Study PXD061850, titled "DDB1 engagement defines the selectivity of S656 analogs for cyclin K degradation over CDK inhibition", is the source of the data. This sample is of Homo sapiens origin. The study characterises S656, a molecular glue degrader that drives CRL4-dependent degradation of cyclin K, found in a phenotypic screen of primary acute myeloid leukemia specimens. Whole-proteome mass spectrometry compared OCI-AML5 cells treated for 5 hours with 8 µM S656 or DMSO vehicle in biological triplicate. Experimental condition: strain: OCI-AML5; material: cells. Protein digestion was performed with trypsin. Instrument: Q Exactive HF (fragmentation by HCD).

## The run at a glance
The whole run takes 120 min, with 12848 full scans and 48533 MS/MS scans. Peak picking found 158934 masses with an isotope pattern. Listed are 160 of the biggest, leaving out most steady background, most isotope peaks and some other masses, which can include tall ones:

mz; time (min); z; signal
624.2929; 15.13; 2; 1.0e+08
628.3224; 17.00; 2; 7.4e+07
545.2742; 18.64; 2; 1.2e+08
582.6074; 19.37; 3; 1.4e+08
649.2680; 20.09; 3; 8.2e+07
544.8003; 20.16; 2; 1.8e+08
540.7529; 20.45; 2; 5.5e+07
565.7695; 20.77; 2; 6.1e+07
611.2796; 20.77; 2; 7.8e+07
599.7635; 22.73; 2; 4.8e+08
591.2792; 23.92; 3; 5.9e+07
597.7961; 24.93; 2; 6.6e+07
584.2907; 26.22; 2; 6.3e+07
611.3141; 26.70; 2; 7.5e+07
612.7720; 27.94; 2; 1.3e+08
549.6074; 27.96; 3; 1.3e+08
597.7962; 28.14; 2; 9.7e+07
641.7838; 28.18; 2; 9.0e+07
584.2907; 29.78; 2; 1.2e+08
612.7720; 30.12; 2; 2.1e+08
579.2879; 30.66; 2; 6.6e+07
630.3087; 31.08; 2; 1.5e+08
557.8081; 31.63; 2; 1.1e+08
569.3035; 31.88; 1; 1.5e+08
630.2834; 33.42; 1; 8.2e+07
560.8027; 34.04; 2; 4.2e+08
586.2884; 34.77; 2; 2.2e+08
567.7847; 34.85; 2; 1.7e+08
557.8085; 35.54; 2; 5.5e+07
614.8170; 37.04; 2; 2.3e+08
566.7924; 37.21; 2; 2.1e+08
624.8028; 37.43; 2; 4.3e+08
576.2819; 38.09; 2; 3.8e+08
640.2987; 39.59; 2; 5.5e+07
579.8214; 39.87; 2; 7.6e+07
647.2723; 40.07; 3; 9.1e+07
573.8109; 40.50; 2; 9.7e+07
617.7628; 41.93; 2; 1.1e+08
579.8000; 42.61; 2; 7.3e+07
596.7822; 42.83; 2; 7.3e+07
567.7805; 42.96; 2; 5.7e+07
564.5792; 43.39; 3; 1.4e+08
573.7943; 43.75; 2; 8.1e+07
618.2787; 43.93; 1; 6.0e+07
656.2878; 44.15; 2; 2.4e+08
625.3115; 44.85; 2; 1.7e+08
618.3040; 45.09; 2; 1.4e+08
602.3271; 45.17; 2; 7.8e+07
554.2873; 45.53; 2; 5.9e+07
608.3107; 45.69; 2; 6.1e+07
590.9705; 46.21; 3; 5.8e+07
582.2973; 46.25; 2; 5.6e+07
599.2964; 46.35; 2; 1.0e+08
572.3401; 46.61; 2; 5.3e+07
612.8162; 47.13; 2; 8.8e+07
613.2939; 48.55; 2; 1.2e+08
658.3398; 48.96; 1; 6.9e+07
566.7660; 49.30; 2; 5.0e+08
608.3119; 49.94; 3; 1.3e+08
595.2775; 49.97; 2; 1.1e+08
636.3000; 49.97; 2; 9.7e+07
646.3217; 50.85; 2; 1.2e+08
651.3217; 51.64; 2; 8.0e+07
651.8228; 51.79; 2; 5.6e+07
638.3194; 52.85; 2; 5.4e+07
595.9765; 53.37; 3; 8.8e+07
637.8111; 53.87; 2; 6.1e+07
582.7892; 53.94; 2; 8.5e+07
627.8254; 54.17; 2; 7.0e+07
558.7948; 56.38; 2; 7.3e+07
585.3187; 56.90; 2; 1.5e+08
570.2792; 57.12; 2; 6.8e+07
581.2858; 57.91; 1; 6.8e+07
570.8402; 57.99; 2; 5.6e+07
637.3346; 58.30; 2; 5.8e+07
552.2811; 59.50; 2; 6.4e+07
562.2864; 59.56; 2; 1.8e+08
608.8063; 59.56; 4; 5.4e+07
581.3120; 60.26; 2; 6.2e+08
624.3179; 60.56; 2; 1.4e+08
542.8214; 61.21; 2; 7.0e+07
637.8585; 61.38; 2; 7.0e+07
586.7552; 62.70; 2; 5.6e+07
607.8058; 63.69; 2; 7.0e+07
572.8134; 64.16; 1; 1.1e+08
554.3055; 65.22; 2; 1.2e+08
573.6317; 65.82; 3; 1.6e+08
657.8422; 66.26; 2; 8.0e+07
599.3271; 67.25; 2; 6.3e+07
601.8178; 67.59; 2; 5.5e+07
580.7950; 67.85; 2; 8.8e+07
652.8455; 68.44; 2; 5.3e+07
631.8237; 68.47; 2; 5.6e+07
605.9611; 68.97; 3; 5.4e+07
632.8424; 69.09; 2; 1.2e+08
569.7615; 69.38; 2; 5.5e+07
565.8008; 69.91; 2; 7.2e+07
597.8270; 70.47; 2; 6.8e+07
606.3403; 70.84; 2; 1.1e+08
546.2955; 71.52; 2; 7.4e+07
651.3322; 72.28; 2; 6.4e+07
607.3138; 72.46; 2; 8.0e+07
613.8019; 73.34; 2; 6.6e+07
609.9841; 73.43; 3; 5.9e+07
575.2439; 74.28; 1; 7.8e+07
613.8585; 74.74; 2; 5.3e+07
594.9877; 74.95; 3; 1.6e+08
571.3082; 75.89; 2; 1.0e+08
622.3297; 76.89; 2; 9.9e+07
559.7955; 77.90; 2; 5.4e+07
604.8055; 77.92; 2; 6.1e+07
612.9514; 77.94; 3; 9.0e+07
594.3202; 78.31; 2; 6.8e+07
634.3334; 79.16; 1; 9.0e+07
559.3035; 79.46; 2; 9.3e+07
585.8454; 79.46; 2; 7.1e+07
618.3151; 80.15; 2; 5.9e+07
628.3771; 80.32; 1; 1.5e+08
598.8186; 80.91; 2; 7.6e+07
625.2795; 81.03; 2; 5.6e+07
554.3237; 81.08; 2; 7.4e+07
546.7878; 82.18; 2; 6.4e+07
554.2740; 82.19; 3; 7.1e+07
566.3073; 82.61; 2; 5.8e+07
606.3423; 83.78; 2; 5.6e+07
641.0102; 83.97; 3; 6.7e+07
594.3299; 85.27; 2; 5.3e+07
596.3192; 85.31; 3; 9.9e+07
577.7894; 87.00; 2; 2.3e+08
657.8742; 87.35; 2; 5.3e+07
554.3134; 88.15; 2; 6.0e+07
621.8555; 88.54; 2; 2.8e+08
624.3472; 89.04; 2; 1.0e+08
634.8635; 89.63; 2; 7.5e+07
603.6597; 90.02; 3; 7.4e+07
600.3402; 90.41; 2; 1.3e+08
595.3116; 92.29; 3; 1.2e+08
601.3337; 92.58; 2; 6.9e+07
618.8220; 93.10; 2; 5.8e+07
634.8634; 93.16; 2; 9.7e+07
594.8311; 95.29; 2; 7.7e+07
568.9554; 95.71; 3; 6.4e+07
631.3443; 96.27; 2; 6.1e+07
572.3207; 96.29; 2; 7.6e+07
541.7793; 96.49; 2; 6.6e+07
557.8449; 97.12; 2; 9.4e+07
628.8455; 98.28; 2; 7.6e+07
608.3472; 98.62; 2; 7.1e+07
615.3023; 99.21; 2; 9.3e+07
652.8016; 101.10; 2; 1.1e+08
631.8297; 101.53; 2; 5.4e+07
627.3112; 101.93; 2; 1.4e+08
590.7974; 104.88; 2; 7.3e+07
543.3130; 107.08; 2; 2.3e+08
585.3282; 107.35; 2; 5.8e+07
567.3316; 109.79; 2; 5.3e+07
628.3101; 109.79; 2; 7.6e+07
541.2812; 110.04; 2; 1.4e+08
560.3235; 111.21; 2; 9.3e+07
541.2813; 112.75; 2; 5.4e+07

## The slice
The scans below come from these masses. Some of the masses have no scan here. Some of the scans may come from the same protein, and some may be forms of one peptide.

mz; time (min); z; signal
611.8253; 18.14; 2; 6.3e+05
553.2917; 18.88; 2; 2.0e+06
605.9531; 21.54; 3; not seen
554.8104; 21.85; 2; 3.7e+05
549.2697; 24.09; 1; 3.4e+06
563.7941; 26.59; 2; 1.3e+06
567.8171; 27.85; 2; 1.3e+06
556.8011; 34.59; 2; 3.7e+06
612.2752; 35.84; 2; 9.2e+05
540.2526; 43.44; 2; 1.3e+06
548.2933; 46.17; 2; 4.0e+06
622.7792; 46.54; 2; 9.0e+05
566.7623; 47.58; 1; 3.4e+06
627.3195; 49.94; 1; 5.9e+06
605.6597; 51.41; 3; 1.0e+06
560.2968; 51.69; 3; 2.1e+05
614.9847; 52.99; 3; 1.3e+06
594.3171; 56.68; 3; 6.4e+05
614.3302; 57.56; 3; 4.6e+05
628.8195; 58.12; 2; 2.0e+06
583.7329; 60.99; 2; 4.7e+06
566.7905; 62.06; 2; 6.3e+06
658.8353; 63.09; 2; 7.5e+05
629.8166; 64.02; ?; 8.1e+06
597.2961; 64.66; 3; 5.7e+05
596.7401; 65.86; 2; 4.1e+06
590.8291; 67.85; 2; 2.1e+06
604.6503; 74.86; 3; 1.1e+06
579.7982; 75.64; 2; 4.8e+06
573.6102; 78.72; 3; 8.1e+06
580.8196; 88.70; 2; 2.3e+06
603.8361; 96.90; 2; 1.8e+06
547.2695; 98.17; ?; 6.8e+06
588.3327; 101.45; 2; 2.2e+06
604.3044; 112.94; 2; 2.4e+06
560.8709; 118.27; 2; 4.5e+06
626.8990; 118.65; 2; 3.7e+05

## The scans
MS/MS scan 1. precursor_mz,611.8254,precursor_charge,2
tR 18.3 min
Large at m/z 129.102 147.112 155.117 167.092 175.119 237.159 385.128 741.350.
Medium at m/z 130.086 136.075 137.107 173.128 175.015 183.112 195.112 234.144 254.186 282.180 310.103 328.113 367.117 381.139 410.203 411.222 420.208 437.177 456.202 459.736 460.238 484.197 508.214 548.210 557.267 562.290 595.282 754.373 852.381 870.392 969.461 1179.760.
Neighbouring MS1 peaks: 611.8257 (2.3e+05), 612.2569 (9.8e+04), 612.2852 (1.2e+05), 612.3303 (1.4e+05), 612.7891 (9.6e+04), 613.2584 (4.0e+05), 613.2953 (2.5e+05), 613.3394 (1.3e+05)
Peptide: [+26.0157]-VKVEPSHDASK (0.55)
Protein: Filamin-A (FLNA, P21333), if the peptide is right
Peak annotations:
- y1-H2O+, 129.102
- y1-NH3+, 130.086
- y1+, 147.112
- y2+, 234.144
- b2-NH3+, 237.159
- b2+, 254.186
- y4+, 420.208
- internal-PSHD, 437.177
- b8++, 459.736
- b8++ 13C, 460.238
- internal-PSHDA, 508.214
- y5+, 557.267
- y7+, 741.350
- y8-H2O+, 852.381
- y8+, 870.392
- y9+, 969.461

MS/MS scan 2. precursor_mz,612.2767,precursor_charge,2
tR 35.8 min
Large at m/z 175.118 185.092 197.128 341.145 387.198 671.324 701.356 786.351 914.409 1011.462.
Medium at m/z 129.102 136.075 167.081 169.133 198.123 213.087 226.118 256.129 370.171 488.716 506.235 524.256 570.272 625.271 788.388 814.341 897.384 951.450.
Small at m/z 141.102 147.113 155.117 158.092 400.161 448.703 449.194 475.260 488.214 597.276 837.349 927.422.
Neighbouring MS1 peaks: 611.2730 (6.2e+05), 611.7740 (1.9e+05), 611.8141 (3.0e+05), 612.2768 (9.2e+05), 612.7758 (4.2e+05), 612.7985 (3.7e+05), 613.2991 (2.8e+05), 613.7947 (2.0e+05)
Peptide: [+26.0157]-DAPQDFHPDR (0.85)
Protein: Filamin-A (FLNA, P21333)
Peak annotations:
- y1-NH3+, 158.092
- y1+, 175.118
- a2+, 185.092
- internal-PQ-CO, 198.123
- b2+, 213.087
- internal-PQ, 226.118
- internal-PQD, 341.145
- y3-NH3+, 370.171
- y3+, 387.198
- internal-DFH, 400.161
- y7-H2O++, 448.703
- y7-NH3++, 449.194
- internal-PQDF, 488.214
- y8++, 506.235
- y4+, 524.256
- internal-PQDFH, 625.271
- y5+, 671.324
- y6+, 786.351
- b7+, 837.349
- y7-NH3+, 897.384
- y7+, 914.409
- y8+, 1011.462

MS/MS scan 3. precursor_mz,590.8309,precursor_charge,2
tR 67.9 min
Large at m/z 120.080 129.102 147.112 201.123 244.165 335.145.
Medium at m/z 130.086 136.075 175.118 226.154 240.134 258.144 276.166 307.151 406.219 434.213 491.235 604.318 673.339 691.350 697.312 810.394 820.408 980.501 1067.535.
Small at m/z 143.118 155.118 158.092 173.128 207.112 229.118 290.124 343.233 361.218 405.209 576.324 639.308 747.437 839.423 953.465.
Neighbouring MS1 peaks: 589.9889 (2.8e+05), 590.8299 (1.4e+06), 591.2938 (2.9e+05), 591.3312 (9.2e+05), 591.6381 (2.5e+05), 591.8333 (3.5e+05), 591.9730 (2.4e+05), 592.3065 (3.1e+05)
Peptide: [+26.0157]-NGHVGISFVPK (0.85)
Protein: Filamin-A (FLNA, P21333)
Peak annotations:
- immonium F, 120.080
- y1-H2O+, 129.102
- y1-NH3+, 130.086
- y1+, 147.112
- internal-IS-CO, 173.128
- internal-IS, 201.123
- y2-H2O+, 226.154
- internal-GIS-H2O, 240.134
- y2+, 244.165
- internal-GIS, 258.144
- a3+, 307.151
- b3+, 335.145
- y3+, 343.233
- internal-GISF, 405.209
- a4+, 406.219
- b4+, 434.213
- b5+, 491.235
- a6+, 576.324
- b6+, 604.318
- b7-H2O+, 673.339
- b7+, 691.350
- y7+, 747.437
- b8-H2O+, 820.408

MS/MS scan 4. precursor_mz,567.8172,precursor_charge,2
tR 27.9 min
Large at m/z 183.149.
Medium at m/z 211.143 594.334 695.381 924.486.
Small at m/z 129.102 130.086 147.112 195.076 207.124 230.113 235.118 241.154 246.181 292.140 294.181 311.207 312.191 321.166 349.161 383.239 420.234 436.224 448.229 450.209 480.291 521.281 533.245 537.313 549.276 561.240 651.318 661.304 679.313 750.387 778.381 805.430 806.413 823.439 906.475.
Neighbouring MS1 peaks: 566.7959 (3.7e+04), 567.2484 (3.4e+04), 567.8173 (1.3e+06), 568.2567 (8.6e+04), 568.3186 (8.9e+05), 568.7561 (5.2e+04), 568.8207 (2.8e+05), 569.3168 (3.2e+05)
Peptide: [+26.0157]-ALTQTGGPHVK (0.80)
Protein: Filamin-A (FLNA, P21333), if the peptide is right
Peak annotations:
- y1-H2O+, 129.102
- y1-NH3+, 130.086
- y1+, 147.112
- a2+, 183.149
- internal-PH-CO, 207.124
- b2+, 211.143
- internal-TQ, 230.113
- internal-PH, 235.118
- y2+, 246.181
- internal-GPH, 292.140
- b3-H2O+, 294.181
- b3+, 312.191
- internal-GGPH, 349.161
- y3+, 383.239
- b9-H2O++, 436.224
- y4+, 480.291
- y5+, 537.313
- y6+, 594.334
- y7+, 695.381
- y8-H2O+, 805.430
- y8-NH3+, 806.413
- y8+, 823.439
- y9-H2O+, 906.475
- y9+, 924.486

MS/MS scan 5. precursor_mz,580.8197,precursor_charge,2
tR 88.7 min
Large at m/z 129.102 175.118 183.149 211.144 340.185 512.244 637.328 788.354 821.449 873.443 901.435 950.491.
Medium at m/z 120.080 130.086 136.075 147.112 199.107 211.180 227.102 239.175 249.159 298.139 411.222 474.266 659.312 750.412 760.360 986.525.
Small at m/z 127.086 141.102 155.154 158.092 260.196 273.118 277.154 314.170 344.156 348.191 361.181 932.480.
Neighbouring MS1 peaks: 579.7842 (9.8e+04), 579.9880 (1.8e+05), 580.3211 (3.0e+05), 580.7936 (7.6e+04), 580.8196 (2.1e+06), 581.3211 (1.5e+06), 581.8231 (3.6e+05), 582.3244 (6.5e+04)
Peptide: [+26.0157]-LAEALYIADR (0.85)
Protein: SNW domain-containing protein 1 (SNW1, Q13573)
Peak annotations:
- immonium Y, 136.075
- y1-NH3+, 158.092
- y1+, 175.118
- a2+, 183.149
- b2+, 211.144
- internal-LY-CO, 249.159
- y2-NH3+, 273.118
- internal-LY, 277.154
- internal-EAL, 314.170
- b3+, 340.185
- y3-NH3+, 344.156
- internal-ALY, 348.191
- y3+, 361.181
- b4+, 411.222
- y4+, 474.266
- y5+, 637.328
- y6+, 750.412
- y7+, 821.449
- y8-H2O+, 932.480
- y8+, 950.491
- b9+, 986.525

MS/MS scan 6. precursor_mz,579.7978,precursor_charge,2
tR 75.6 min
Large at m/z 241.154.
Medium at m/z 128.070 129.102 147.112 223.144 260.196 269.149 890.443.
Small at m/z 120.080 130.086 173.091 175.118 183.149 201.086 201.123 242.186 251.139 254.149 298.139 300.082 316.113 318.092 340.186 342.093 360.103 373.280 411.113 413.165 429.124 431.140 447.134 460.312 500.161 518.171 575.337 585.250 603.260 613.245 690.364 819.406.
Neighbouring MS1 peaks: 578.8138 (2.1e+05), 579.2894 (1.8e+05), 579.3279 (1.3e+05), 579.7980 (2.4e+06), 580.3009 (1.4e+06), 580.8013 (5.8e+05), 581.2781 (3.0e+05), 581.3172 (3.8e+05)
Peptide: [+26.0157]-ELAEDDSILK (0.85)
Protein: ATP synthase F(0) complex subunit e, mitochondrial (ATP5ME, P56385)
Peak annotations:
- a1+, 128.070
- y1-H2O+, 129.102
- y1-NH3+, 130.086
- y1+, 147.112
- internal-AE-CO, 173.091
- internal-AE, 201.086
- internal-SI, 201.123
- a2+, 241.154
- y2-H2O+, 242.186
- b2-H2O+, 251.139
- y2+, 260.196
- b2+, 269.149
- internal-DDS-H2O, 300.082
- internal-AED, 316.113
- internal-DDS, 318.092
- b3+, 340.186
- internal-EDD-H2O, 342.093
- internal-EDD, 360.103
- y3+, 373.280
- internal-AEDD, 431.140
- internal-EDDS, 447.134
- y4+, 460.312
- y5+, 575.337
- y6+, 690.364
- y7+, 819.406
- y8+, 890.443

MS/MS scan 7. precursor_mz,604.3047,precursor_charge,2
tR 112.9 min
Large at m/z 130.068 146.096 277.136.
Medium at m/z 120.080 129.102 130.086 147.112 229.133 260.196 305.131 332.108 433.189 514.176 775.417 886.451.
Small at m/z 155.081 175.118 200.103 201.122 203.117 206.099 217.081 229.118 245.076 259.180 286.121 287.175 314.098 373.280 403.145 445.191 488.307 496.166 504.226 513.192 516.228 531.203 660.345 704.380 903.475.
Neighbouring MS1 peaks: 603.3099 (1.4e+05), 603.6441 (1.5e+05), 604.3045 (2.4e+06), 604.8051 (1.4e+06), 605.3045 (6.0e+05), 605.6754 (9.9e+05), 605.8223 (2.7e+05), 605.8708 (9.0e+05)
Peptide: [+26.0157]-FMQASEDLLK (0.85)
Protein: a variant or close relative of Putative nucleoside diphosphate kinase (NME2P1, O60361)
Peak annotations:
- immonium F, 120.080
- y1-H2O+, 129.102
- y1-NH3+, 130.086
- a1+, 146.096
- y1+, 147.112
- internal-QA, 200.103
- internal-DL-CO, 201.122
- internal-SE, 217.081
- internal-DL, 229.118
- internal-ED, 245.076
- y2+, 260.196
- a2+, 277.136
- b2+, 305.131
- internal-SED-H2O, 314.098
- internal-SED, 332.108
- y3+, 373.280
- internal-ASED, 403.145
- b3+, 433.189
- internal-SEDL, 445.191
- y4+, 488.307
- b4+, 504.226
- y6+, 704.380
- y7+, 775.417
- y8-NH3+, 886.451
- y8+, 903.475

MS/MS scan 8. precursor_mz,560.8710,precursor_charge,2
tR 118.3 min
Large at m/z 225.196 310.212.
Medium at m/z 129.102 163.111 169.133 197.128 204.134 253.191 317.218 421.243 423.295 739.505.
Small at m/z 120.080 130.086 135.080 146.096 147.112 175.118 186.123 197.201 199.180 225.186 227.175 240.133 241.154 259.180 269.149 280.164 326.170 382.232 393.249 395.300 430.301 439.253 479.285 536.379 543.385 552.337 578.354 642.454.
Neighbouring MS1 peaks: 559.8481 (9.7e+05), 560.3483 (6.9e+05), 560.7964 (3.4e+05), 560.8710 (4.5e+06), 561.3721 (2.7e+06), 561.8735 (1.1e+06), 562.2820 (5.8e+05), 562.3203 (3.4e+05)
Peptide: [+26.0157]-LLEPVLLLGK (0.90)
Protein: Small ribosomal subunit protein uS9 (RPS16, P62249)
Peak annotations:
- y1-H2O+, 129.102
- y1-NH3+, 130.086
- y1+, 147.112
- internal-PV-CO, 169.133
- y2-H2O+, 186.123
- internal-PV, 197.128
- internal-LL-CO, 199.180
- y2+, 204.134
- a2+, 225.196
- internal-LL, 227.175
- b2+, 253.191
- internal-PVL, 310.212
- y3+, 317.218
- internal-EPV, 326.170
- b3+, 382.232
- internal-PVLL, 423.295
- y4+, 430.301
- internal-LEPV, 439.253
- b4+, 479.285
- internal-PVLLL, 536.379
- y5+, 543.385
- b5+, 578.354
- y6+, 642.454
- y7+, 739.505

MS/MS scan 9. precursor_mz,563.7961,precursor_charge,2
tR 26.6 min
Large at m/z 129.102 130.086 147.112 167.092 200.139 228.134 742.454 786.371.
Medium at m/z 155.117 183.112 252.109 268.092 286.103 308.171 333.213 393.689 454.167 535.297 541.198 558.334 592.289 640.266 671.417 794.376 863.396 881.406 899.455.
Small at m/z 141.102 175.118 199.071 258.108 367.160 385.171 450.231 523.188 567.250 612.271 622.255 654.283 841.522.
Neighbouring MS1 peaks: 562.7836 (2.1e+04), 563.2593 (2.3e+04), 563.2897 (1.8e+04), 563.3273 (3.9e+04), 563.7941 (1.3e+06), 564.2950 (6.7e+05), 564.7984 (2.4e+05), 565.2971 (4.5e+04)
Peptide: NIIH[+57.0215]GSDSVK (0.75)
Protein: Putative nucleoside diphosphate kinase (NME2P1, O60361) (or a close relative), if the peptide is right
Peak annotations:
- y1-H2O+, 129.102
- y1-NH3+, 130.086
- y1+, 147.112
- a2+, 200.139
- b2+, 228.134
- internal-H[+57.0215]G, 252.109
- internal-IH[+57.0215], 308.171
- y3+, 333.213
- y7++, 393.689
- y8++, 450.231
- internal-H[+57.0215]GSD, 454.167
- b4+, 535.297
- y6+, 592.289
- y7+, 786.371
- b7+, 794.376
- b8-H2O+, 863.396
- b8+, 881.406
- y8+, 899.455

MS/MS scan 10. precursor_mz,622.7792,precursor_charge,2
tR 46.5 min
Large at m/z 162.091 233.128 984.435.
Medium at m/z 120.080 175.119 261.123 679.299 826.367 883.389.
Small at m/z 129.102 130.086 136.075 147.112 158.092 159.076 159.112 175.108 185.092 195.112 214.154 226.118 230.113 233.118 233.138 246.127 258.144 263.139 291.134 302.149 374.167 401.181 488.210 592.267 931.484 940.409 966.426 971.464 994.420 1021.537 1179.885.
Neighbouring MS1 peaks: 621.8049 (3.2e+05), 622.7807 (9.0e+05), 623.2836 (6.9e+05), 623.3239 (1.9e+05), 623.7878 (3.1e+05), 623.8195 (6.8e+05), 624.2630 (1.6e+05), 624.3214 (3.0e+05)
Peptide: [+26.0157]-AYTGFSSNSER (0.85)
Protein: Protein phosphatase 1G (PPM1G, O15355)
Peak annotations:
- immonium F, 120.080
- immonium Y, 136.075
- y1-NH3+, 158.092
- internal-TG, 159.076
- y1+, 175.119
- a2+, 233.128
- b2+, 261.123
- y3-NH3+, 374.167
- b4-H2O+, 401.181
- y4-NH3+, 488.210
- y5+, 592.267
- y6+, 679.299
- y7+, 826.367
- y8+, 883.389
- y9-H2O+, 966.426
- y9+, 984.435

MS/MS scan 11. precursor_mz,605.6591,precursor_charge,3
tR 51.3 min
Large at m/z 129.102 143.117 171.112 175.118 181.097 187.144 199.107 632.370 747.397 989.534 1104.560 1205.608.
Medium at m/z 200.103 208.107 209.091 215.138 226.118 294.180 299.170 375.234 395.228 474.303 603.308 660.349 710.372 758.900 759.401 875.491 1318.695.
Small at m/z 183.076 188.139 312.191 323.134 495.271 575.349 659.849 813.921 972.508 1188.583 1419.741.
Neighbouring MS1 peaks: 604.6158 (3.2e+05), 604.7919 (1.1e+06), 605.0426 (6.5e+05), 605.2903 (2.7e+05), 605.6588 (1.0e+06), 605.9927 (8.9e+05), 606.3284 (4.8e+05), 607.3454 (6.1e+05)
Peptide: VAQPTITDNKDGTVTVR (0.99)
Protein: Filamin-A (FLNA, P21333)
Peak annotations:
- a2+, 143.117
- b2+, 171.112
- y1+, 175.118
- internal-PT-H2O, 181.097
- internal-TI-CO, 187.144
- internal-PT, 199.107
- internal-AQ, 200.103
- internal-TI, 215.138
- internal-QP, 226.118
- internal-PTI-H2O, 294.180
- b3+, 299.170
- internal-PTI, 312.191
- y3+, 375.234
- y4+, 474.303
- y9++, 495.271
- y5+, 575.349
- y11++, 603.308
- y6+, 632.370
- y12++, 659.849
- y12++ 13C, 660.349
- y13++, 710.372
- y7+, 747.397
- y14++, 758.900
- y14++ 13C, 759.401
- y15-H2O++, 813.921
- y8+, 875.491
- y9-NH3+, 972.508
- y9+, 989.534
- y10+, 1104.560
- y11-NH3+, 1188.583
- y11+, 1205.608
- y12+, 1318.695
- y13+, 1419.741

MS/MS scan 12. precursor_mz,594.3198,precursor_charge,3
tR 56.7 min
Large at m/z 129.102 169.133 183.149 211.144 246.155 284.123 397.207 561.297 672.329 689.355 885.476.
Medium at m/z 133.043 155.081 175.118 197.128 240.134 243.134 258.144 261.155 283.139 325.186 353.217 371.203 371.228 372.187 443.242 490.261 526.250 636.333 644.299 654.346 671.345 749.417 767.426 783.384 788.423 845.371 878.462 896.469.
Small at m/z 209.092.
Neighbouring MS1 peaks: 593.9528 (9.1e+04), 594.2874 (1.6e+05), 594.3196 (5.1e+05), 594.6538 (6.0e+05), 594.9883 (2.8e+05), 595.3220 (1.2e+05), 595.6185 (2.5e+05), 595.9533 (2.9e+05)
Peptide: EKLPGELEPVQATQNK (0.99)
Protein: Eukaryotic translation initiation factor 3 subunit G (EIF3G, O75821)
Peak annotations:
- y1-H2O+, 129.102
- internal-PG, 155.081
- internal-PV-CO, 169.133
- internal-LP-CO, 183.149
- internal-PV, 197.128
- internal-LP, 211.144
- b2-H2O+, 240.134
- internal-EL, 243.134
- b2+, 258.144
- y2+, 261.155
- internal-PGE, 284.123
- internal-PVQ, 325.186
- b3-H2O+, 353.217
- y3-H2O+, 371.203
- b3+, 371.228
- y3-NH3+, 372.187
- internal-LPGE, 397.207
- y8++, 443.242
- y4+, 490.261
- internal-PGELE, 526.250
- y5+, 561.297
- b6-H2O+, 636.333
- b6+, 654.346
- y6-H2O+, 671.345
- y6-NH3+, 672.329
- y6+, 689.355
- b7-H2O+, 749.417
- b7+, 767.426
- y7+, 788.423
- b8-H2O+, 878.462
- y8+, 885.476
- b8+, 896.469

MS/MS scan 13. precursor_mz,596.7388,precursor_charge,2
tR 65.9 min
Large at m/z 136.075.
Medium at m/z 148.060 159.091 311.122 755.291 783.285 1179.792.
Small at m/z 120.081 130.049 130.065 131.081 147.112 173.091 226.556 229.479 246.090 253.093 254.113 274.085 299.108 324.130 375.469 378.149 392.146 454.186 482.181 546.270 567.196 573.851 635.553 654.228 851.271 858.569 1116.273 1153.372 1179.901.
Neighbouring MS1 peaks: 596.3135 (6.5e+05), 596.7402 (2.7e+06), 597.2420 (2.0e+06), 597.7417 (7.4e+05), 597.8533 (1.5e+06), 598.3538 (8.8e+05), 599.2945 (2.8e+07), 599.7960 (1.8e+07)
Peptide: [+26.0157]-SC[+57.0215]AHDWVYE (0.90)
Protein: Putative nucleoside diphosphate kinase (NME2P1, O60361) (or a close relative)
Peak annotations:
- y1-H2O+, 130.049
- immonium Y, 136.075
- y1+, 148.060
- immonium W, 159.091
- a2+, 246.090
- internal-HD, 253.093
- b2+, 274.085
- b5++, 299.108
- y2+, 311.122
- internal-AHD, 324.130
- b6++, 392.146
- a4+, 454.186
- b4+, 482.181
- a6+, 755.291
- b6+, 783.285

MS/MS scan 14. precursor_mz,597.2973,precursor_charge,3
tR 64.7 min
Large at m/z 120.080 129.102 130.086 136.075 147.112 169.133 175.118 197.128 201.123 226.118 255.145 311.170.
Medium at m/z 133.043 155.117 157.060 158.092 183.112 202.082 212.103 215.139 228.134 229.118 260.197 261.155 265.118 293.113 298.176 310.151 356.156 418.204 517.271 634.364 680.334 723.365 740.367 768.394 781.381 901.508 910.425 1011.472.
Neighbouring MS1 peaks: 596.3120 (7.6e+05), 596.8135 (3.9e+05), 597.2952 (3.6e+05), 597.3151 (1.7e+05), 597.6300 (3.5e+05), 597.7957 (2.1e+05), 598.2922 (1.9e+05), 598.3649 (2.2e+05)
Peptide: [+26.0157]-VANPSGNLTETYVQDR (0.90)
Protein: Filamin-A (FLNA, P21333)
Peak annotations:
- immonium Y, 136.075
- y1-NH3+, 158.092
- a2+, 169.133
- y1+, 175.118
- b2+, 197.128
- internal-NP, 212.103
- internal-LT, 215.139
- internal-NL, 228.134
- internal-TY, 265.118
- b3+, 311.170
- internal-NPSG, 356.156
- y3+, 418.204
- y4+, 517.271
- y5+, 680.334
- y6+, 781.381
- y7+, 910.425
- y8+, 1011.472

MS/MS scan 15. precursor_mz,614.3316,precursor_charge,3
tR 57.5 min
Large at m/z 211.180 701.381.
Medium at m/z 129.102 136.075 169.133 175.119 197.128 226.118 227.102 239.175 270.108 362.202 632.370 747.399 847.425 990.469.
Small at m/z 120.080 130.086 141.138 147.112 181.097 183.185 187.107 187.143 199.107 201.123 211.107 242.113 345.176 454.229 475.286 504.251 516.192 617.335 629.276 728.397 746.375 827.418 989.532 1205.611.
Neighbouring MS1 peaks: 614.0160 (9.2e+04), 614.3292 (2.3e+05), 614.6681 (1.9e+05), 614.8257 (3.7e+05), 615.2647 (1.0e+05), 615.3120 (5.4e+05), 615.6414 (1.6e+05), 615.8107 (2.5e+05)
Peptide: [+26.0157]-VAQPTITDNKDGTVTVR (0.35)
Protein: Filamin-A (FLNA, P21333), if the peptide is right
Peak annotations:
- a2+, 169.133
- y1+, 175.119
- b2+, 197.128
- y6+, 632.370
- y7+, 747.399
- y9+, 989.532
- y11+, 1205.611

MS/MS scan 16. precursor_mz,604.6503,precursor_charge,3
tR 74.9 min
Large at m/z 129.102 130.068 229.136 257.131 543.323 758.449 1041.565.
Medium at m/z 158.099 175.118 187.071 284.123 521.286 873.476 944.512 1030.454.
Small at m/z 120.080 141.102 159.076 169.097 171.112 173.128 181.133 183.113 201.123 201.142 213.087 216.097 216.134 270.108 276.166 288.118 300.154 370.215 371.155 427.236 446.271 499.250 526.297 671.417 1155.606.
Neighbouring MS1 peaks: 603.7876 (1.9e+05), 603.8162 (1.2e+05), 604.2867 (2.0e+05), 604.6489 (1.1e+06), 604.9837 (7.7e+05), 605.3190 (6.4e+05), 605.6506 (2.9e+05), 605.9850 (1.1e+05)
Peptide: [+26.0157]-VMLGETNPADSKPGTIR (0.85)
Protein: Putative nucleoside diphosphate kinase (NME2P1, O60361) (or a close relative)
Peak annotations:
- internal-PA-CO, 141.102
- internal-GT, 159.076
- internal-PA, 169.097
- internal-LG, 171.112
- y1+, 175.118
- internal-GE, 187.071
- internal-TN, 216.097
- internal-SK, 216.134
- a2+, 229.136
- b2+, 257.131
- internal-GET-H2O, 270.108
- internal-PAD, 284.123
- internal-GET, 288.118
- internal-LGE, 300.154
- b3+, 370.215
- internal-PADS, 371.155
- b4+, 427.236
- y4+, 446.271
- internal-PADSK, 499.250
- y10++, 521.286
- y5-NH3+, 526.297
- y5+, 543.323
- y6+, 671.417
- y7+, 758.449
- y8+, 873.476
- y9+, 944.512
- y10+, 1041.565
- y11+, 1155.606

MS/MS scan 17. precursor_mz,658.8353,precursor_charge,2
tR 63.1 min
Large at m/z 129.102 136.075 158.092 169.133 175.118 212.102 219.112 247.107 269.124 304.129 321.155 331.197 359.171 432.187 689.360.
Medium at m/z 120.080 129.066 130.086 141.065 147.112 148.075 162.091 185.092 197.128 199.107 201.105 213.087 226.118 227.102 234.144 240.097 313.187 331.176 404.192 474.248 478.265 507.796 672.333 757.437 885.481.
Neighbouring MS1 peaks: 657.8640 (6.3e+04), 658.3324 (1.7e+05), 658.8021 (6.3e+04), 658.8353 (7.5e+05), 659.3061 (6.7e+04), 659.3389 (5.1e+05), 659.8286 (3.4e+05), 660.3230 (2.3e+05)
Peptide: [+26.0157]-YGGQPVPNFPSK (0.90)
Protein: Filamin-A (FLNA, P21333)
Peak annotations:
- immonium F, 120.080
- y1-H2O+, 129.102
- y1-NH3+, 130.086
- immonium Y, 136.075
- y1+, 147.112
- a1+, 162.091
- internal-PV-CO, 169.133
- internal-PS, 185.092
- internal-PV, 197.128
- internal-PN, 212.102
- a2+, 219.112
- internal-QP, 226.118
- y2+, 234.144
- b2+, 247.107
- b3+, 304.129
- y3-H2O+, 313.187
- y3+, 331.197
- internal-PNF, 359.171
- a4+, 404.192
- b4+, 432.187
- y4+, 478.265
- y6-NH3+, 672.333
- y6+, 689.360
- y8+, 885.481

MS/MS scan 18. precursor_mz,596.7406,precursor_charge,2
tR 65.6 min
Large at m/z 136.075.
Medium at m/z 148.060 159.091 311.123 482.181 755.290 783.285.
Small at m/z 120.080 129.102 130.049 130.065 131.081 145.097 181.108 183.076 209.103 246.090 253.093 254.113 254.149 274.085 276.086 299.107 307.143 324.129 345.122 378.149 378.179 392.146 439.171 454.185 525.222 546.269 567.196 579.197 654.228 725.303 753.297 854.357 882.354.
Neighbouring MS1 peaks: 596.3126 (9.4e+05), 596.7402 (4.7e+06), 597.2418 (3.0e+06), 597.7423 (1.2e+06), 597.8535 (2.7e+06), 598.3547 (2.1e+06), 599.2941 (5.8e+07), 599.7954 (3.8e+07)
The same precursor as scan 13 and at about the same time. Recurring here: scan 13's b2+, b4+, b5++, b6+, b6++, y1+ and y2+.
Peptide: [+26.0157]-SC[+57.0215]AHDWVYE (0.90)
Protein: Putative nucleoside diphosphate kinase (NME2P1, O60361) (or a close relative)
Peak annotations:
- y1-H2O+, 130.049
- immonium Y, 136.075
- y1+, 148.060
- immonium W, 159.091
- internal-AH-CO, 181.108
- internal-AH, 209.103
- a2+, 246.090
- internal-HD, 253.093
- b2+, 274.085
- b5++, 299.107
- y2+, 311.123
- internal-AHD, 324.129
- b3+, 345.122
- b6++, 392.146
- internal-HDW, 439.171
- a4+, 454.185
- b4+, 482.181
- b5-H2O+, 579.197
- a6+, 755.290
- b6+, 783.285
- a7+, 854.357
- b7+, 882.354

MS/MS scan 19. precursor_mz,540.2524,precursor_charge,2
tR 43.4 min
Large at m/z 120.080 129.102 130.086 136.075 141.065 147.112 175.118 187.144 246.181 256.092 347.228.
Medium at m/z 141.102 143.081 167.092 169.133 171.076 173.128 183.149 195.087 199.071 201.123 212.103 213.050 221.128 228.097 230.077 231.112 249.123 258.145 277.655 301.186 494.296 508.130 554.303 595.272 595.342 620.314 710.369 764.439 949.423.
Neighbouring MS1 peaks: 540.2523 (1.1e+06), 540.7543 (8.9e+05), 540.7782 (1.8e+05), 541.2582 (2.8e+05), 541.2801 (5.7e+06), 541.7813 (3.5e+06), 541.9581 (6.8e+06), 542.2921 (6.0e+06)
Peptide: [+26.0157]-NDNDTFTVK (0.85)
Protein: Filamin-A (FLNA, P21333) (or a close relative)
Peak annotations:
- immonium F, 120.080
- y1-H2O+, 129.102
- y1-NH3+, 130.086
- b1+, 141.065
- y1+, 147.112
- internal-TV-CO, 173.128
- internal-TV, 201.123
- internal-TF-CO, 221.128
- a2+, 228.097
- internal-DN, 230.077
- internal-TF-H2O, 231.112
- y2+, 246.181
- internal-TF, 249.123
- b2+, 256.092
- y3+, 347.228
- y4+, 494.296
- y5+, 595.342
- y6+, 710.369

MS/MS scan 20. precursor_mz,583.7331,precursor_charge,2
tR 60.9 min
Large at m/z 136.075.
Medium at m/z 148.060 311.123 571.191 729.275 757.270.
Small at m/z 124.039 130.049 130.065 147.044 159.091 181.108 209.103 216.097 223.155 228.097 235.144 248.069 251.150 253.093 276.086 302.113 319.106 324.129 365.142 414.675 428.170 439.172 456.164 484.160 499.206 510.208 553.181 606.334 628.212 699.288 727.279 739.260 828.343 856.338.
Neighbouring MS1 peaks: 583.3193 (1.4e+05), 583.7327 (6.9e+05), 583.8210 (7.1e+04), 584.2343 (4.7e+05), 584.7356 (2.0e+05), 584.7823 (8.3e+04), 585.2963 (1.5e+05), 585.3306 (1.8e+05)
Against scan 13, this peptide measures about 26.01 Da lighter. Recurring here: that scan's y1+ and y2+. Moved by the same mass: scan 13's b2+ to 248.069, b4+ to 456.164, b6+ to 757.270.
Peptide: SC[+57.0215]AHDWVYE (0.99)
Protein: Putative nucleoside diphosphate kinase (NME2P1, O60361) (or a close relative)
Peak annotations:
- y1-H2O+, 130.049
- immonium Y, 136.075
- y1+, 148.060
- immonium W, 159.091
- internal-AH-CO, 181.108
- internal-AH, 209.103
- b2+, 248.069
- internal-HD, 253.093
- internal-DW, 302.113
- y2+, 311.123
- b3+, 319.106
- internal-AHD, 324.129
- a4+, 428.170
- internal-HDW, 439.172
- b4+, 456.164
- internal-C[+57.0215]AHD, 484.160
- b8++, 510.208
- b5-H2O+, 553.181
- b5+, 571.191
- a6+, 729.275
- b6-H2O+, 739.260
- b6+, 757.270
- a7+, 828.343
- b7+, 856.338

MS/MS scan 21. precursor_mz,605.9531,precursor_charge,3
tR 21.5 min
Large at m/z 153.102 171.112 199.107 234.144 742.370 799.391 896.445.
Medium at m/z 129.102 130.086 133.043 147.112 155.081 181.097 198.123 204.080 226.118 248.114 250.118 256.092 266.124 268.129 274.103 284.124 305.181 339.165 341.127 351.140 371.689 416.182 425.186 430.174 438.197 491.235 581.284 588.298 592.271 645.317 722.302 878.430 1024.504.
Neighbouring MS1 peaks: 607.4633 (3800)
Peptide: [+26.0157]-ATC[+57.0215]APQHGAPGPGPADASK (0.90)
Protein: Filamin-A (FLNA, P21333)
Peak annotations:
- y1-H2O+, 129.102
- y1-NH3+, 130.086
- immonium C(cam), 133.043
- y1+, 147.112
- internal-PG, 155.081
- a2+, 171.112
- b2-H2O+, 181.097
- internal-PQ-CO, 198.123
- b2+, 199.107
- internal-PQ, 226.118
- y2+, 234.144
- internal-DAS-H2O, 256.092
- internal-QH, 266.124
- internal-DAS, 274.103
- internal-PAD, 284.124
- y3+, 305.181
- b3-H2O+, 341.127
- y8++, 371.689
- b8-H2O++, 416.182
- b8++, 425.186
- b4+, 430.174
- internal-PGPAD, 438.197
- internal-PQHGA, 491.235
- y13++, 581.284
- y6+, 588.298
- y7+, 645.317
- y8+, 742.370
- y9+, 799.391
- y10-H2O+, 878.430
- y10+, 896.445
- y12+, 1024.504

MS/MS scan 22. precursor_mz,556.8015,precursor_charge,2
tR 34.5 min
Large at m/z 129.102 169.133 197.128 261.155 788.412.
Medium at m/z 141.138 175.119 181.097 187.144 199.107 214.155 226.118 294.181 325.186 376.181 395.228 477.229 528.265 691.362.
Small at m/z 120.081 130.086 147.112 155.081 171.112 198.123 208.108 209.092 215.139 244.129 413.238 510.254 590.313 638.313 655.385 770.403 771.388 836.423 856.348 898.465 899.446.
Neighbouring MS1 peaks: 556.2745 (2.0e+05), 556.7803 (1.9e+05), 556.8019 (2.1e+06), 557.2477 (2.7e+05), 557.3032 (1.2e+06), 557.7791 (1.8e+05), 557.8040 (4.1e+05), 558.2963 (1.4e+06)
Peptide: [+26.0157]-VAQPTITDNK (0.85)
Protein: Filamin-A (FLNA, P21333)
Peak annotations:
- y1-H2O+, 129.102
- y1-NH3+, 130.086
- y1+, 147.112
- a2+, 169.133
- internal-PT-CO, 171.112
- internal-PT-H2O, 181.097
- internal-TI-CO, 187.144
- b2+, 197.128
- internal-QP-CO, 198.123
- internal-PT, 199.107
- internal-TI, 215.139
- internal-QP, 226.118
- y2-NH3+, 244.129
- y2+, 261.155
- b3+, 325.186
- y3+, 376.181
- internal-PTIT, 413.238
- y4+, 477.229
- internal-PTITD, 528.265
- y5+, 590.313
- y6+, 691.362
- y7-H2O+, 770.403
- y7-NH3+, 771.388
- y7+, 788.412
- y8-H2O+, 898.465
- y8-NH3+, 899.446

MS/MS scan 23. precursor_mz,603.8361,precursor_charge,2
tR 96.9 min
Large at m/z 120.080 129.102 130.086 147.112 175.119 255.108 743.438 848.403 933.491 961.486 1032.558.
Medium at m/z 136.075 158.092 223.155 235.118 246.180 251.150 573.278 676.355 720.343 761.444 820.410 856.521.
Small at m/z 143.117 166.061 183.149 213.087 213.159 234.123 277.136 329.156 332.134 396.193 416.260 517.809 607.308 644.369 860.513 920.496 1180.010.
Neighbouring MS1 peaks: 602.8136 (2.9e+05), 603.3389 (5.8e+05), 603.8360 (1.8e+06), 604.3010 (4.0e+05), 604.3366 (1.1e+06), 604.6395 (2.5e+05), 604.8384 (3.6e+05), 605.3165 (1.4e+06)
Peptide: [+57.0215]-DRPFFAGLVK (0.70) / D[+57.0215]RPFFAGLVK (0.20)
These differ only in where the modification sits.
Protein: a variant or close relative of Putative nucleoside diphosphate kinase (NME2P1, O60361)
Peak annotations for the leading candidate:
- immonium F, 120.080
- y1-H2O+, 129.102
- y1-NH3+, 130.086
- y1+, 147.112
- internal-LV, 213.159
- y2+, 246.180
- b2+, 329.156
- b6++, 396.193
- y9++, 517.809
- b4+, 573.278
- b5+, 720.343
- a7+, 820.410
- b7+, 848.403
- a8+, 933.491
- b8+, 961.486

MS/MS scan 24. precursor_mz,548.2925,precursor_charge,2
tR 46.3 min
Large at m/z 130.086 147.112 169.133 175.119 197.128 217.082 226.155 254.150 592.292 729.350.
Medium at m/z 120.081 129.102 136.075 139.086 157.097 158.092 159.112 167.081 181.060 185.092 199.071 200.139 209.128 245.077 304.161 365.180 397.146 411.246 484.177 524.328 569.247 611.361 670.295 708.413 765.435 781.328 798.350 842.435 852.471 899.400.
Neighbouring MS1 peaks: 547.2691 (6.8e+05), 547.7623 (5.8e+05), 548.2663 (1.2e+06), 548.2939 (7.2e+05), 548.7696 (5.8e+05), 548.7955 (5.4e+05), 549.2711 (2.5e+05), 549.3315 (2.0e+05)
Peptide: [+26.0157]-NIIHGSDSVK (0.35)
Protein: Putative nucleoside diphosphate kinase (NME2P1, O60361) (or a close relative), if the peptide is right
Peak annotations:
- y1-H2O+, 129.102
- y1-NH3+, 130.086
- y1+, 147.112
- a2+, 226.155
- b2+, 254.150
- y7++, 365.180
- internal-HGSD, 397.146
- y6+, 592.292
- y7+, 729.350
- y8+, 842.435

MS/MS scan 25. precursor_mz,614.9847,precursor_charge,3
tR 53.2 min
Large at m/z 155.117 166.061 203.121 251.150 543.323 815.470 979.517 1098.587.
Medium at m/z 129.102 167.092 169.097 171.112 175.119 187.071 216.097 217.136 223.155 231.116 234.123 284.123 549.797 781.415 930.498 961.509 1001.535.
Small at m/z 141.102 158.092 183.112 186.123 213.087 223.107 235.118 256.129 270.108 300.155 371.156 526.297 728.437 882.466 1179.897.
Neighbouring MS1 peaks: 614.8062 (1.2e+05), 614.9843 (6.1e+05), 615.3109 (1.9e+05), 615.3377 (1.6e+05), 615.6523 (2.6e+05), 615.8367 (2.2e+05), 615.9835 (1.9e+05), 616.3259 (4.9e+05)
Peptide: VMLGETNPADSK[+57.0215]PGTIR (0.90)
Protein: Putative nucleoside diphosphate kinase (NME2P1, O60361) (or a close relative)
Peak annotations:
- internal-PA-CO, 141.102
- y1-NH3+, 158.092
- internal-PA, 169.097
- internal-LG, 171.112
- y1+, 175.119
- y3-H2O++, 186.123
- internal-GE, 187.071
- a2+, 203.121
- internal-TN, 216.097
- b2+, 231.116
- internal-PGT, 256.129
- internal-PAD, 284.123
- internal-LGE, 300.155
- internal-PADS, 371.156
- y5-NH3+, 526.297
- y5+, 543.323
- y10++, 549.797
- y6+, 728.437
- y7+, 815.470
- y8+, 930.498
- y9+, 1001.535
- y10+, 1098.587

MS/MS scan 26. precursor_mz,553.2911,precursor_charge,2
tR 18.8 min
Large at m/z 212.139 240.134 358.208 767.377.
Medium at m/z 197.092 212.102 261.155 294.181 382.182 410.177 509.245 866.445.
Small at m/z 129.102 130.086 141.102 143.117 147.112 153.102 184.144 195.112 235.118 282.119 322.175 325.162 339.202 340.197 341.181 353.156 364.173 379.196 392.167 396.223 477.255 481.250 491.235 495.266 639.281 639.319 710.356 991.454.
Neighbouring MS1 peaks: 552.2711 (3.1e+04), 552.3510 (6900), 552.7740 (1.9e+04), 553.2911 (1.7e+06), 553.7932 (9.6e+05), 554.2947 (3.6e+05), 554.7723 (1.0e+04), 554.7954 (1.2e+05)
Peptide: [+26.0157]-VNVGAGSHPNK (0.85)
Protein: Filamin-A (FLNA, P21333)
Peak annotations:
- y1-H2O+, 129.102
- y1-NH3+, 130.086
- y1+, 147.112
- internal-PN, 212.102
- a2+, 212.139
- internal-HP, 235.118
- b2+, 240.134
- y2+, 261.155
- internal-GSH, 282.119
- b3-NH3+, 322.175
- b3+, 339.202
- y3-H2O+, 340.197
- y3-NH3+, 341.181
- internal-AGSH, 353.156
- y3+, 358.208
- b4-NH3+, 379.196
- b4+, 396.223
- y4-H2O+, 477.255
- y4+, 495.266
- y6+, 639.319
- y7+, 710.356
- y8+, 767.377
- y9+, 866.445

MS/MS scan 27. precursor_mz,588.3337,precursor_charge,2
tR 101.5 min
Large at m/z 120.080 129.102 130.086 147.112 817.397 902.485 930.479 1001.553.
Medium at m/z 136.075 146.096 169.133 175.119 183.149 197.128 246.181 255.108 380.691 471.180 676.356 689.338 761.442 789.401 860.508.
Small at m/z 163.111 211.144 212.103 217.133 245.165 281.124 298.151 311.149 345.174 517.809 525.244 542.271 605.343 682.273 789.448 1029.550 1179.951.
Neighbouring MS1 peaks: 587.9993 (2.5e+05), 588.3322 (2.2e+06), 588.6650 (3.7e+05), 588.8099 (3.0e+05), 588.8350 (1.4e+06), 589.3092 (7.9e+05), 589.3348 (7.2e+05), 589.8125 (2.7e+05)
Peptide: [+26.0157]-DRPFFAGLVK (0.85)
Protein: a variant or close relative of Putative nucleoside diphosphate kinase (NME2P1, O60361)
Peak annotations:
- immonium F, 120.080
- y1-H2O+, 129.102
- y1-NH3+, 130.086
- y1+, 147.112
- y2+, 246.181
- b2-NH3+, 281.124
- b2+, 298.151
- b5++, 345.174
- b6++, 380.691
- y9++, 517.809
- b4-NH3+, 525.244
- b4+, 542.271
- b5+, 689.338
- a7+, 789.401
- b7+, 817.397
- a8+, 902.485
- b8+, 930.479
- a9+, 1001.553
- b9+, 1029.550

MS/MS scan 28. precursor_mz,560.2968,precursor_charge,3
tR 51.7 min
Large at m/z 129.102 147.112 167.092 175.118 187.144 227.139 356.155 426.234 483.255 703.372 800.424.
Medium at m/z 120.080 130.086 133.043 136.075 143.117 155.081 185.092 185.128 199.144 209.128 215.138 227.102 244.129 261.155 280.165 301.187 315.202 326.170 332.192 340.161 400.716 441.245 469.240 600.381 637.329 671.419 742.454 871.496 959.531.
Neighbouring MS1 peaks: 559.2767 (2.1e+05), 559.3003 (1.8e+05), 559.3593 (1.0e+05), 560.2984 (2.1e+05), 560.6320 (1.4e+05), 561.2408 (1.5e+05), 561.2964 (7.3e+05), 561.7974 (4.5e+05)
Peptide: [+26.0157]-VTAQGPGLEPSGNIANK (0.90)
Protein: Filamin-A (FLNA, P21333)
Peak annotations:
- y1-H2O+, 129.102
- y1-NH3+, 130.086
- y1+, 147.112
- internal-GP, 155.081
- internal-PS, 185.092
- internal-IA, 185.128
- a2+, 199.144
- b2-H2O+, 209.128
- internal-EP, 227.102
- b2+, 227.139
- y2-NH3+, 244.129
- y2+, 261.155
- y5++, 280.165
- y3+, 332.192
- internal-QGPG, 340.161
- internal-PSGN, 356.155
- y8++, 400.716
- b4+, 426.234
- internal-PSGNI, 469.240
- b5+, 483.255
- b7+, 637.329
- y7+, 703.372
- y8+, 800.424

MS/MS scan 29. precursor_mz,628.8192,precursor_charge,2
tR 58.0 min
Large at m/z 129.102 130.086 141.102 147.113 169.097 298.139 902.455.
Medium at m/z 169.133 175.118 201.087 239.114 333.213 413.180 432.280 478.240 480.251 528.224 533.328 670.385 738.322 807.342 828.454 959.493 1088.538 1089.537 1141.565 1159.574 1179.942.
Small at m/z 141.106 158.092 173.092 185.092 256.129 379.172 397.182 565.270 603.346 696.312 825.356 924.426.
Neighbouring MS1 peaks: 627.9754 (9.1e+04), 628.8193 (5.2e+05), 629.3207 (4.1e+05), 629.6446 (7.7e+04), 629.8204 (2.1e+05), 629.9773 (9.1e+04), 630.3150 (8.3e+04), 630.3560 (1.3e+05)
Peptide: PAEMGTHTVSVK (0.99)
Protein: Filamin-A (FLNA, P21333)
Peak annotations:
- y1-H2O+, 129.102
- y1-NH3+, 130.086
- a2+, 141.102
- y1+, 147.113
- b2+, 169.097
- internal-AE-CO, 173.092
- internal-AE, 201.087
- internal-TH, 239.114
- b3+, 298.139
- y3+, 333.213
- internal-GTHT, 397.182
- b8++, 413.180
- y4+, 432.280
- y9++, 480.251
- y5+, 533.328
- y6+, 670.385
- b8-H2O+, 807.342
- b8+, 825.356
- y8+, 828.454
- b9+, 924.426
- y9+, 959.493
- y10+, 1088.538
- y10+ 13C, 1089.537
- y11-H2O+, 1141.565
- y11+, 1159.574

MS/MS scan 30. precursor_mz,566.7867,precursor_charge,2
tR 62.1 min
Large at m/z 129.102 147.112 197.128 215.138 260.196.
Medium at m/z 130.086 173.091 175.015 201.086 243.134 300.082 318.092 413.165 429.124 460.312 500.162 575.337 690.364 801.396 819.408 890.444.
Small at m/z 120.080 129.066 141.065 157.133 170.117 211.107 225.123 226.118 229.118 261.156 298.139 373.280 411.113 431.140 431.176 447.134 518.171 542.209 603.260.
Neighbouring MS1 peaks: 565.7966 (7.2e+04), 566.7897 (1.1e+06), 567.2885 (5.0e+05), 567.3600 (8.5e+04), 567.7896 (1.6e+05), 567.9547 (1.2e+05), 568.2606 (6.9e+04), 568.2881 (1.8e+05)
Compared with scan 6, this peptide measures about 26.02 Da lighter. The peaks in common include that scan's y1+, y2+, y3+, y4+, y5+, y6+, y7+ and y8+. Moved by the same mass: scan 6's b2+ to 243.134.
Peptide: ELAEDDSILK (0.90)
Protein: ATP synthase F(0) complex subunit e, mitochondrial (ATP5ME, P56385)
Peak annotations:
- y1-H2O+, 129.102
- y1-NH3+, 130.086
- y1+, 147.112
- internal-AE-CO, 173.091
- internal-AE, 201.086
- a2+, 215.138
- b2-H2O+, 225.123
- b2+, 243.134
- y2+, 260.196
- internal-DDS-H2O, 300.082
- internal-DDS, 318.092
- y3+, 373.280
- internal-AEDD, 431.140
- internal-DDSI, 431.176
- internal-EDDS, 447.134
- y4+, 460.312
- y5+, 575.337
- y6+, 690.364
- y7-H2O+, 801.396
- y7+, 819.408
- y8+, 890.444

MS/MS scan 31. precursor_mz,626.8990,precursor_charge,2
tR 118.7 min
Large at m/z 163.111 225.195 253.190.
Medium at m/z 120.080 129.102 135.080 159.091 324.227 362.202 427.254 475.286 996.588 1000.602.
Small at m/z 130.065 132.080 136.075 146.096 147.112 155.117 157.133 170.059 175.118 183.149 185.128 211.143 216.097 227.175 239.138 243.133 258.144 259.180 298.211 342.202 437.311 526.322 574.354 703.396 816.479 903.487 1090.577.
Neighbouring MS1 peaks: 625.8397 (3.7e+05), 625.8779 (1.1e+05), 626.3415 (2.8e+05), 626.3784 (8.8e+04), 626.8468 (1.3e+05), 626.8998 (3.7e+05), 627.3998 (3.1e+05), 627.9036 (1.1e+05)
Peptide: [+26.0157]-LIALLEVLSQK (0.85)
Protein: Filamin-A (FLNA, P21333) (or a close relative)
Peak annotations:
- y1-H2O+, 129.102
- y1+, 147.112
- internal-IA-CO, 157.133
- internal-IA, 185.128
- internal-SQ, 216.097
- a2+, 225.195
- internal-LL, 227.175
- internal-LE, 243.133
- b2+, 253.190
- y2-NH3+, 258.144
- internal-IAL, 298.211
- b3+, 324.227
- internal-LEV, 342.202
- y3+, 362.202
- internal-ALLE, 427.254
- b4+, 437.311
- y4+, 475.286
- y5+, 574.354
- y6+, 703.396
- y7+, 816.479
- y9+, 1000.602

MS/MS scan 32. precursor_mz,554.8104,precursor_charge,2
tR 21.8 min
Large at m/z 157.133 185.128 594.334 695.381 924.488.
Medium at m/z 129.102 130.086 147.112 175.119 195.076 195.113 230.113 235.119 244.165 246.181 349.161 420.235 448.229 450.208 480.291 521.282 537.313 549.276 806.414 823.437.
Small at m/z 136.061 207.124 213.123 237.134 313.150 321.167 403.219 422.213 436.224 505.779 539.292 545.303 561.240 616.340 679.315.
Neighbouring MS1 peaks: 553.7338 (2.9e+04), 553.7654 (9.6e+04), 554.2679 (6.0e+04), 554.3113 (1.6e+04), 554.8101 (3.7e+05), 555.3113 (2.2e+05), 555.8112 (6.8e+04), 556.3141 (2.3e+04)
Peptide: ALTQTGGPHVK (0.99)
Protein: Filamin-A (FLNA, P21333)
Peak annotations:
- y1-H2O+, 129.102
- y1-NH3+, 130.086
- y1+, 147.112
- a2+, 157.133
- b2+, 185.128
- internal-PH-CO, 207.124
- internal-TQ, 230.113
- internal-PH, 235.119
- internal-HV, 237.134
- y2+, 246.181
- internal-TGGP, 313.150
- internal-GGPH, 349.161
- y8-H2O++, 403.219
- y4+, 480.291
- y5+, 537.313
- y6+, 594.334
- y7+, 695.381
- y8-NH3+, 806.414
- y8+, 823.437
- y9+, 924.488

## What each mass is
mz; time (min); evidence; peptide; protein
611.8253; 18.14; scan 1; [+26.0157]-VKVEPSHDASK (uncertain); FLNA, if the peptide is right
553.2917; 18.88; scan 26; [+26.0157]-VNVGAGSHPNK; FLNA
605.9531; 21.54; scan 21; [+26.0157]-ATC[+57.0215]APQHGAPGPGPADASK; FLNA
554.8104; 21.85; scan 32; ALTQTGGPHVK; FLNA
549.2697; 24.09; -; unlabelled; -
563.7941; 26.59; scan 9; NIIH[+57.0215]GSDSVK (uncertain); NME2P1 (or a close relative), if the peptide is right
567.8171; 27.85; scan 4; [+26.0157]-ALTQTGGPHVK (uncertain); FLNA, if the peptide is right
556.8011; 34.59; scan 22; [+26.0157]-VAQPTITDNK; FLNA
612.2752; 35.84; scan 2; [+26.0157]-DAPQDFHPDR; FLNA
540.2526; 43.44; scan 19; [+26.0157]-NDNDTFTVK; FLNA (or a close relative)
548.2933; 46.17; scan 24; [+26.0157]-NIIHGSDSVK (only a guess); NME2P1 (or a close relative), if the peptide is right
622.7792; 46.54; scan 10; [+26.0157]-AYTGFSSNSER; PPM1G
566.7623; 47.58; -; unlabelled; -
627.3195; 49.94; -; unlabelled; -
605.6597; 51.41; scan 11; VAQPTITDNKDGTVTVR; FLNA
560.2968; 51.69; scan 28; [+26.0157]-VTAQGPGLEPSGNIANK; FLNA
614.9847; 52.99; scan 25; VMLGETNPADSK[+57.0215]PGTIR; NME2P1 (or a close relative)
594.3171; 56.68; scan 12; EKLPGELEPVQATQNK; EIF3G
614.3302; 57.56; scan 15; [+26.0157]-VAQPTITDNKDGTVTVR (only a guess); FLNA, if the peptide is right
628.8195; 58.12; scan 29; PAEMGTHTVSVK; FLNA
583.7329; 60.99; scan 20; SC[+57.0215]AHDWVYE; NME2P1 (or a close relative)
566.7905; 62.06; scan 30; ELAEDDSILK; ATP5ME
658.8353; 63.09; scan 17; [+26.0157]-YGGQPVPNFPSK; FLNA
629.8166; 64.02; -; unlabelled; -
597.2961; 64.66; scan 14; [+26.0157]-VANPSGNLTETYVQDR; FLNA
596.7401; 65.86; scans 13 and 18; [+26.0157]-SC[+57.0215]AHDWVYE; NME2P1 (or a close relative)
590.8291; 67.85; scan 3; [+26.0157]-NGHVGISFVPK; FLNA
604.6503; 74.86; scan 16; [+26.0157]-VMLGETNPADSKPGTIR; NME2P1 (or a close relative)
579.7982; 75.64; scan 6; [+26.0157]-ELAEDDSILK; ATP5ME
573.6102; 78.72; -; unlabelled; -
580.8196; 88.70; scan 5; [+26.0157]-LAEALYIADR; SNW1
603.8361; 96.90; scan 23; [+57.0215]-DRPFFAGLVK (site uncertain); a variant or close relative of NME2P1
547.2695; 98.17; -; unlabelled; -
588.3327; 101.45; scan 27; [+26.0157]-DRPFFAGLVK; a variant or close relative of NME2P1
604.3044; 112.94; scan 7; [+26.0157]-FMQASEDLLK; a variant or close relative of NME2P1
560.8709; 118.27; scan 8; [+26.0157]-LLEPVLLLGK; RPS16
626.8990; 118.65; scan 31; [+26.0157]-LIALLEVLSQK; FLNA (or a close relative)

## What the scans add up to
- Scans 2, 3, 11, 14, 17, 19, 21, 22, 26, 28, 29, 31 and 32: 13 peptides of Filamin-A (FLNA, P21333). These scans cover residues 77-87, 384-400, 665-674, 761-771, 829-837, 1235-1246, 1284-1294, 1297-1312, 1815-1831, 2004-2014, 2204-2215 and 2541-2559 of its 2647 residues. 2 of the peptides could also come from a close relative. Scans 1, 4 and 15 may belong here too.
- Scans 7, 13, 16, 18, 20, 23, 25 and 27: 4 peptides of Putative nucleoside diphosphate kinase (NME2P1, O60361) or of its close relatives. Scans 9 and 24 may belong here too.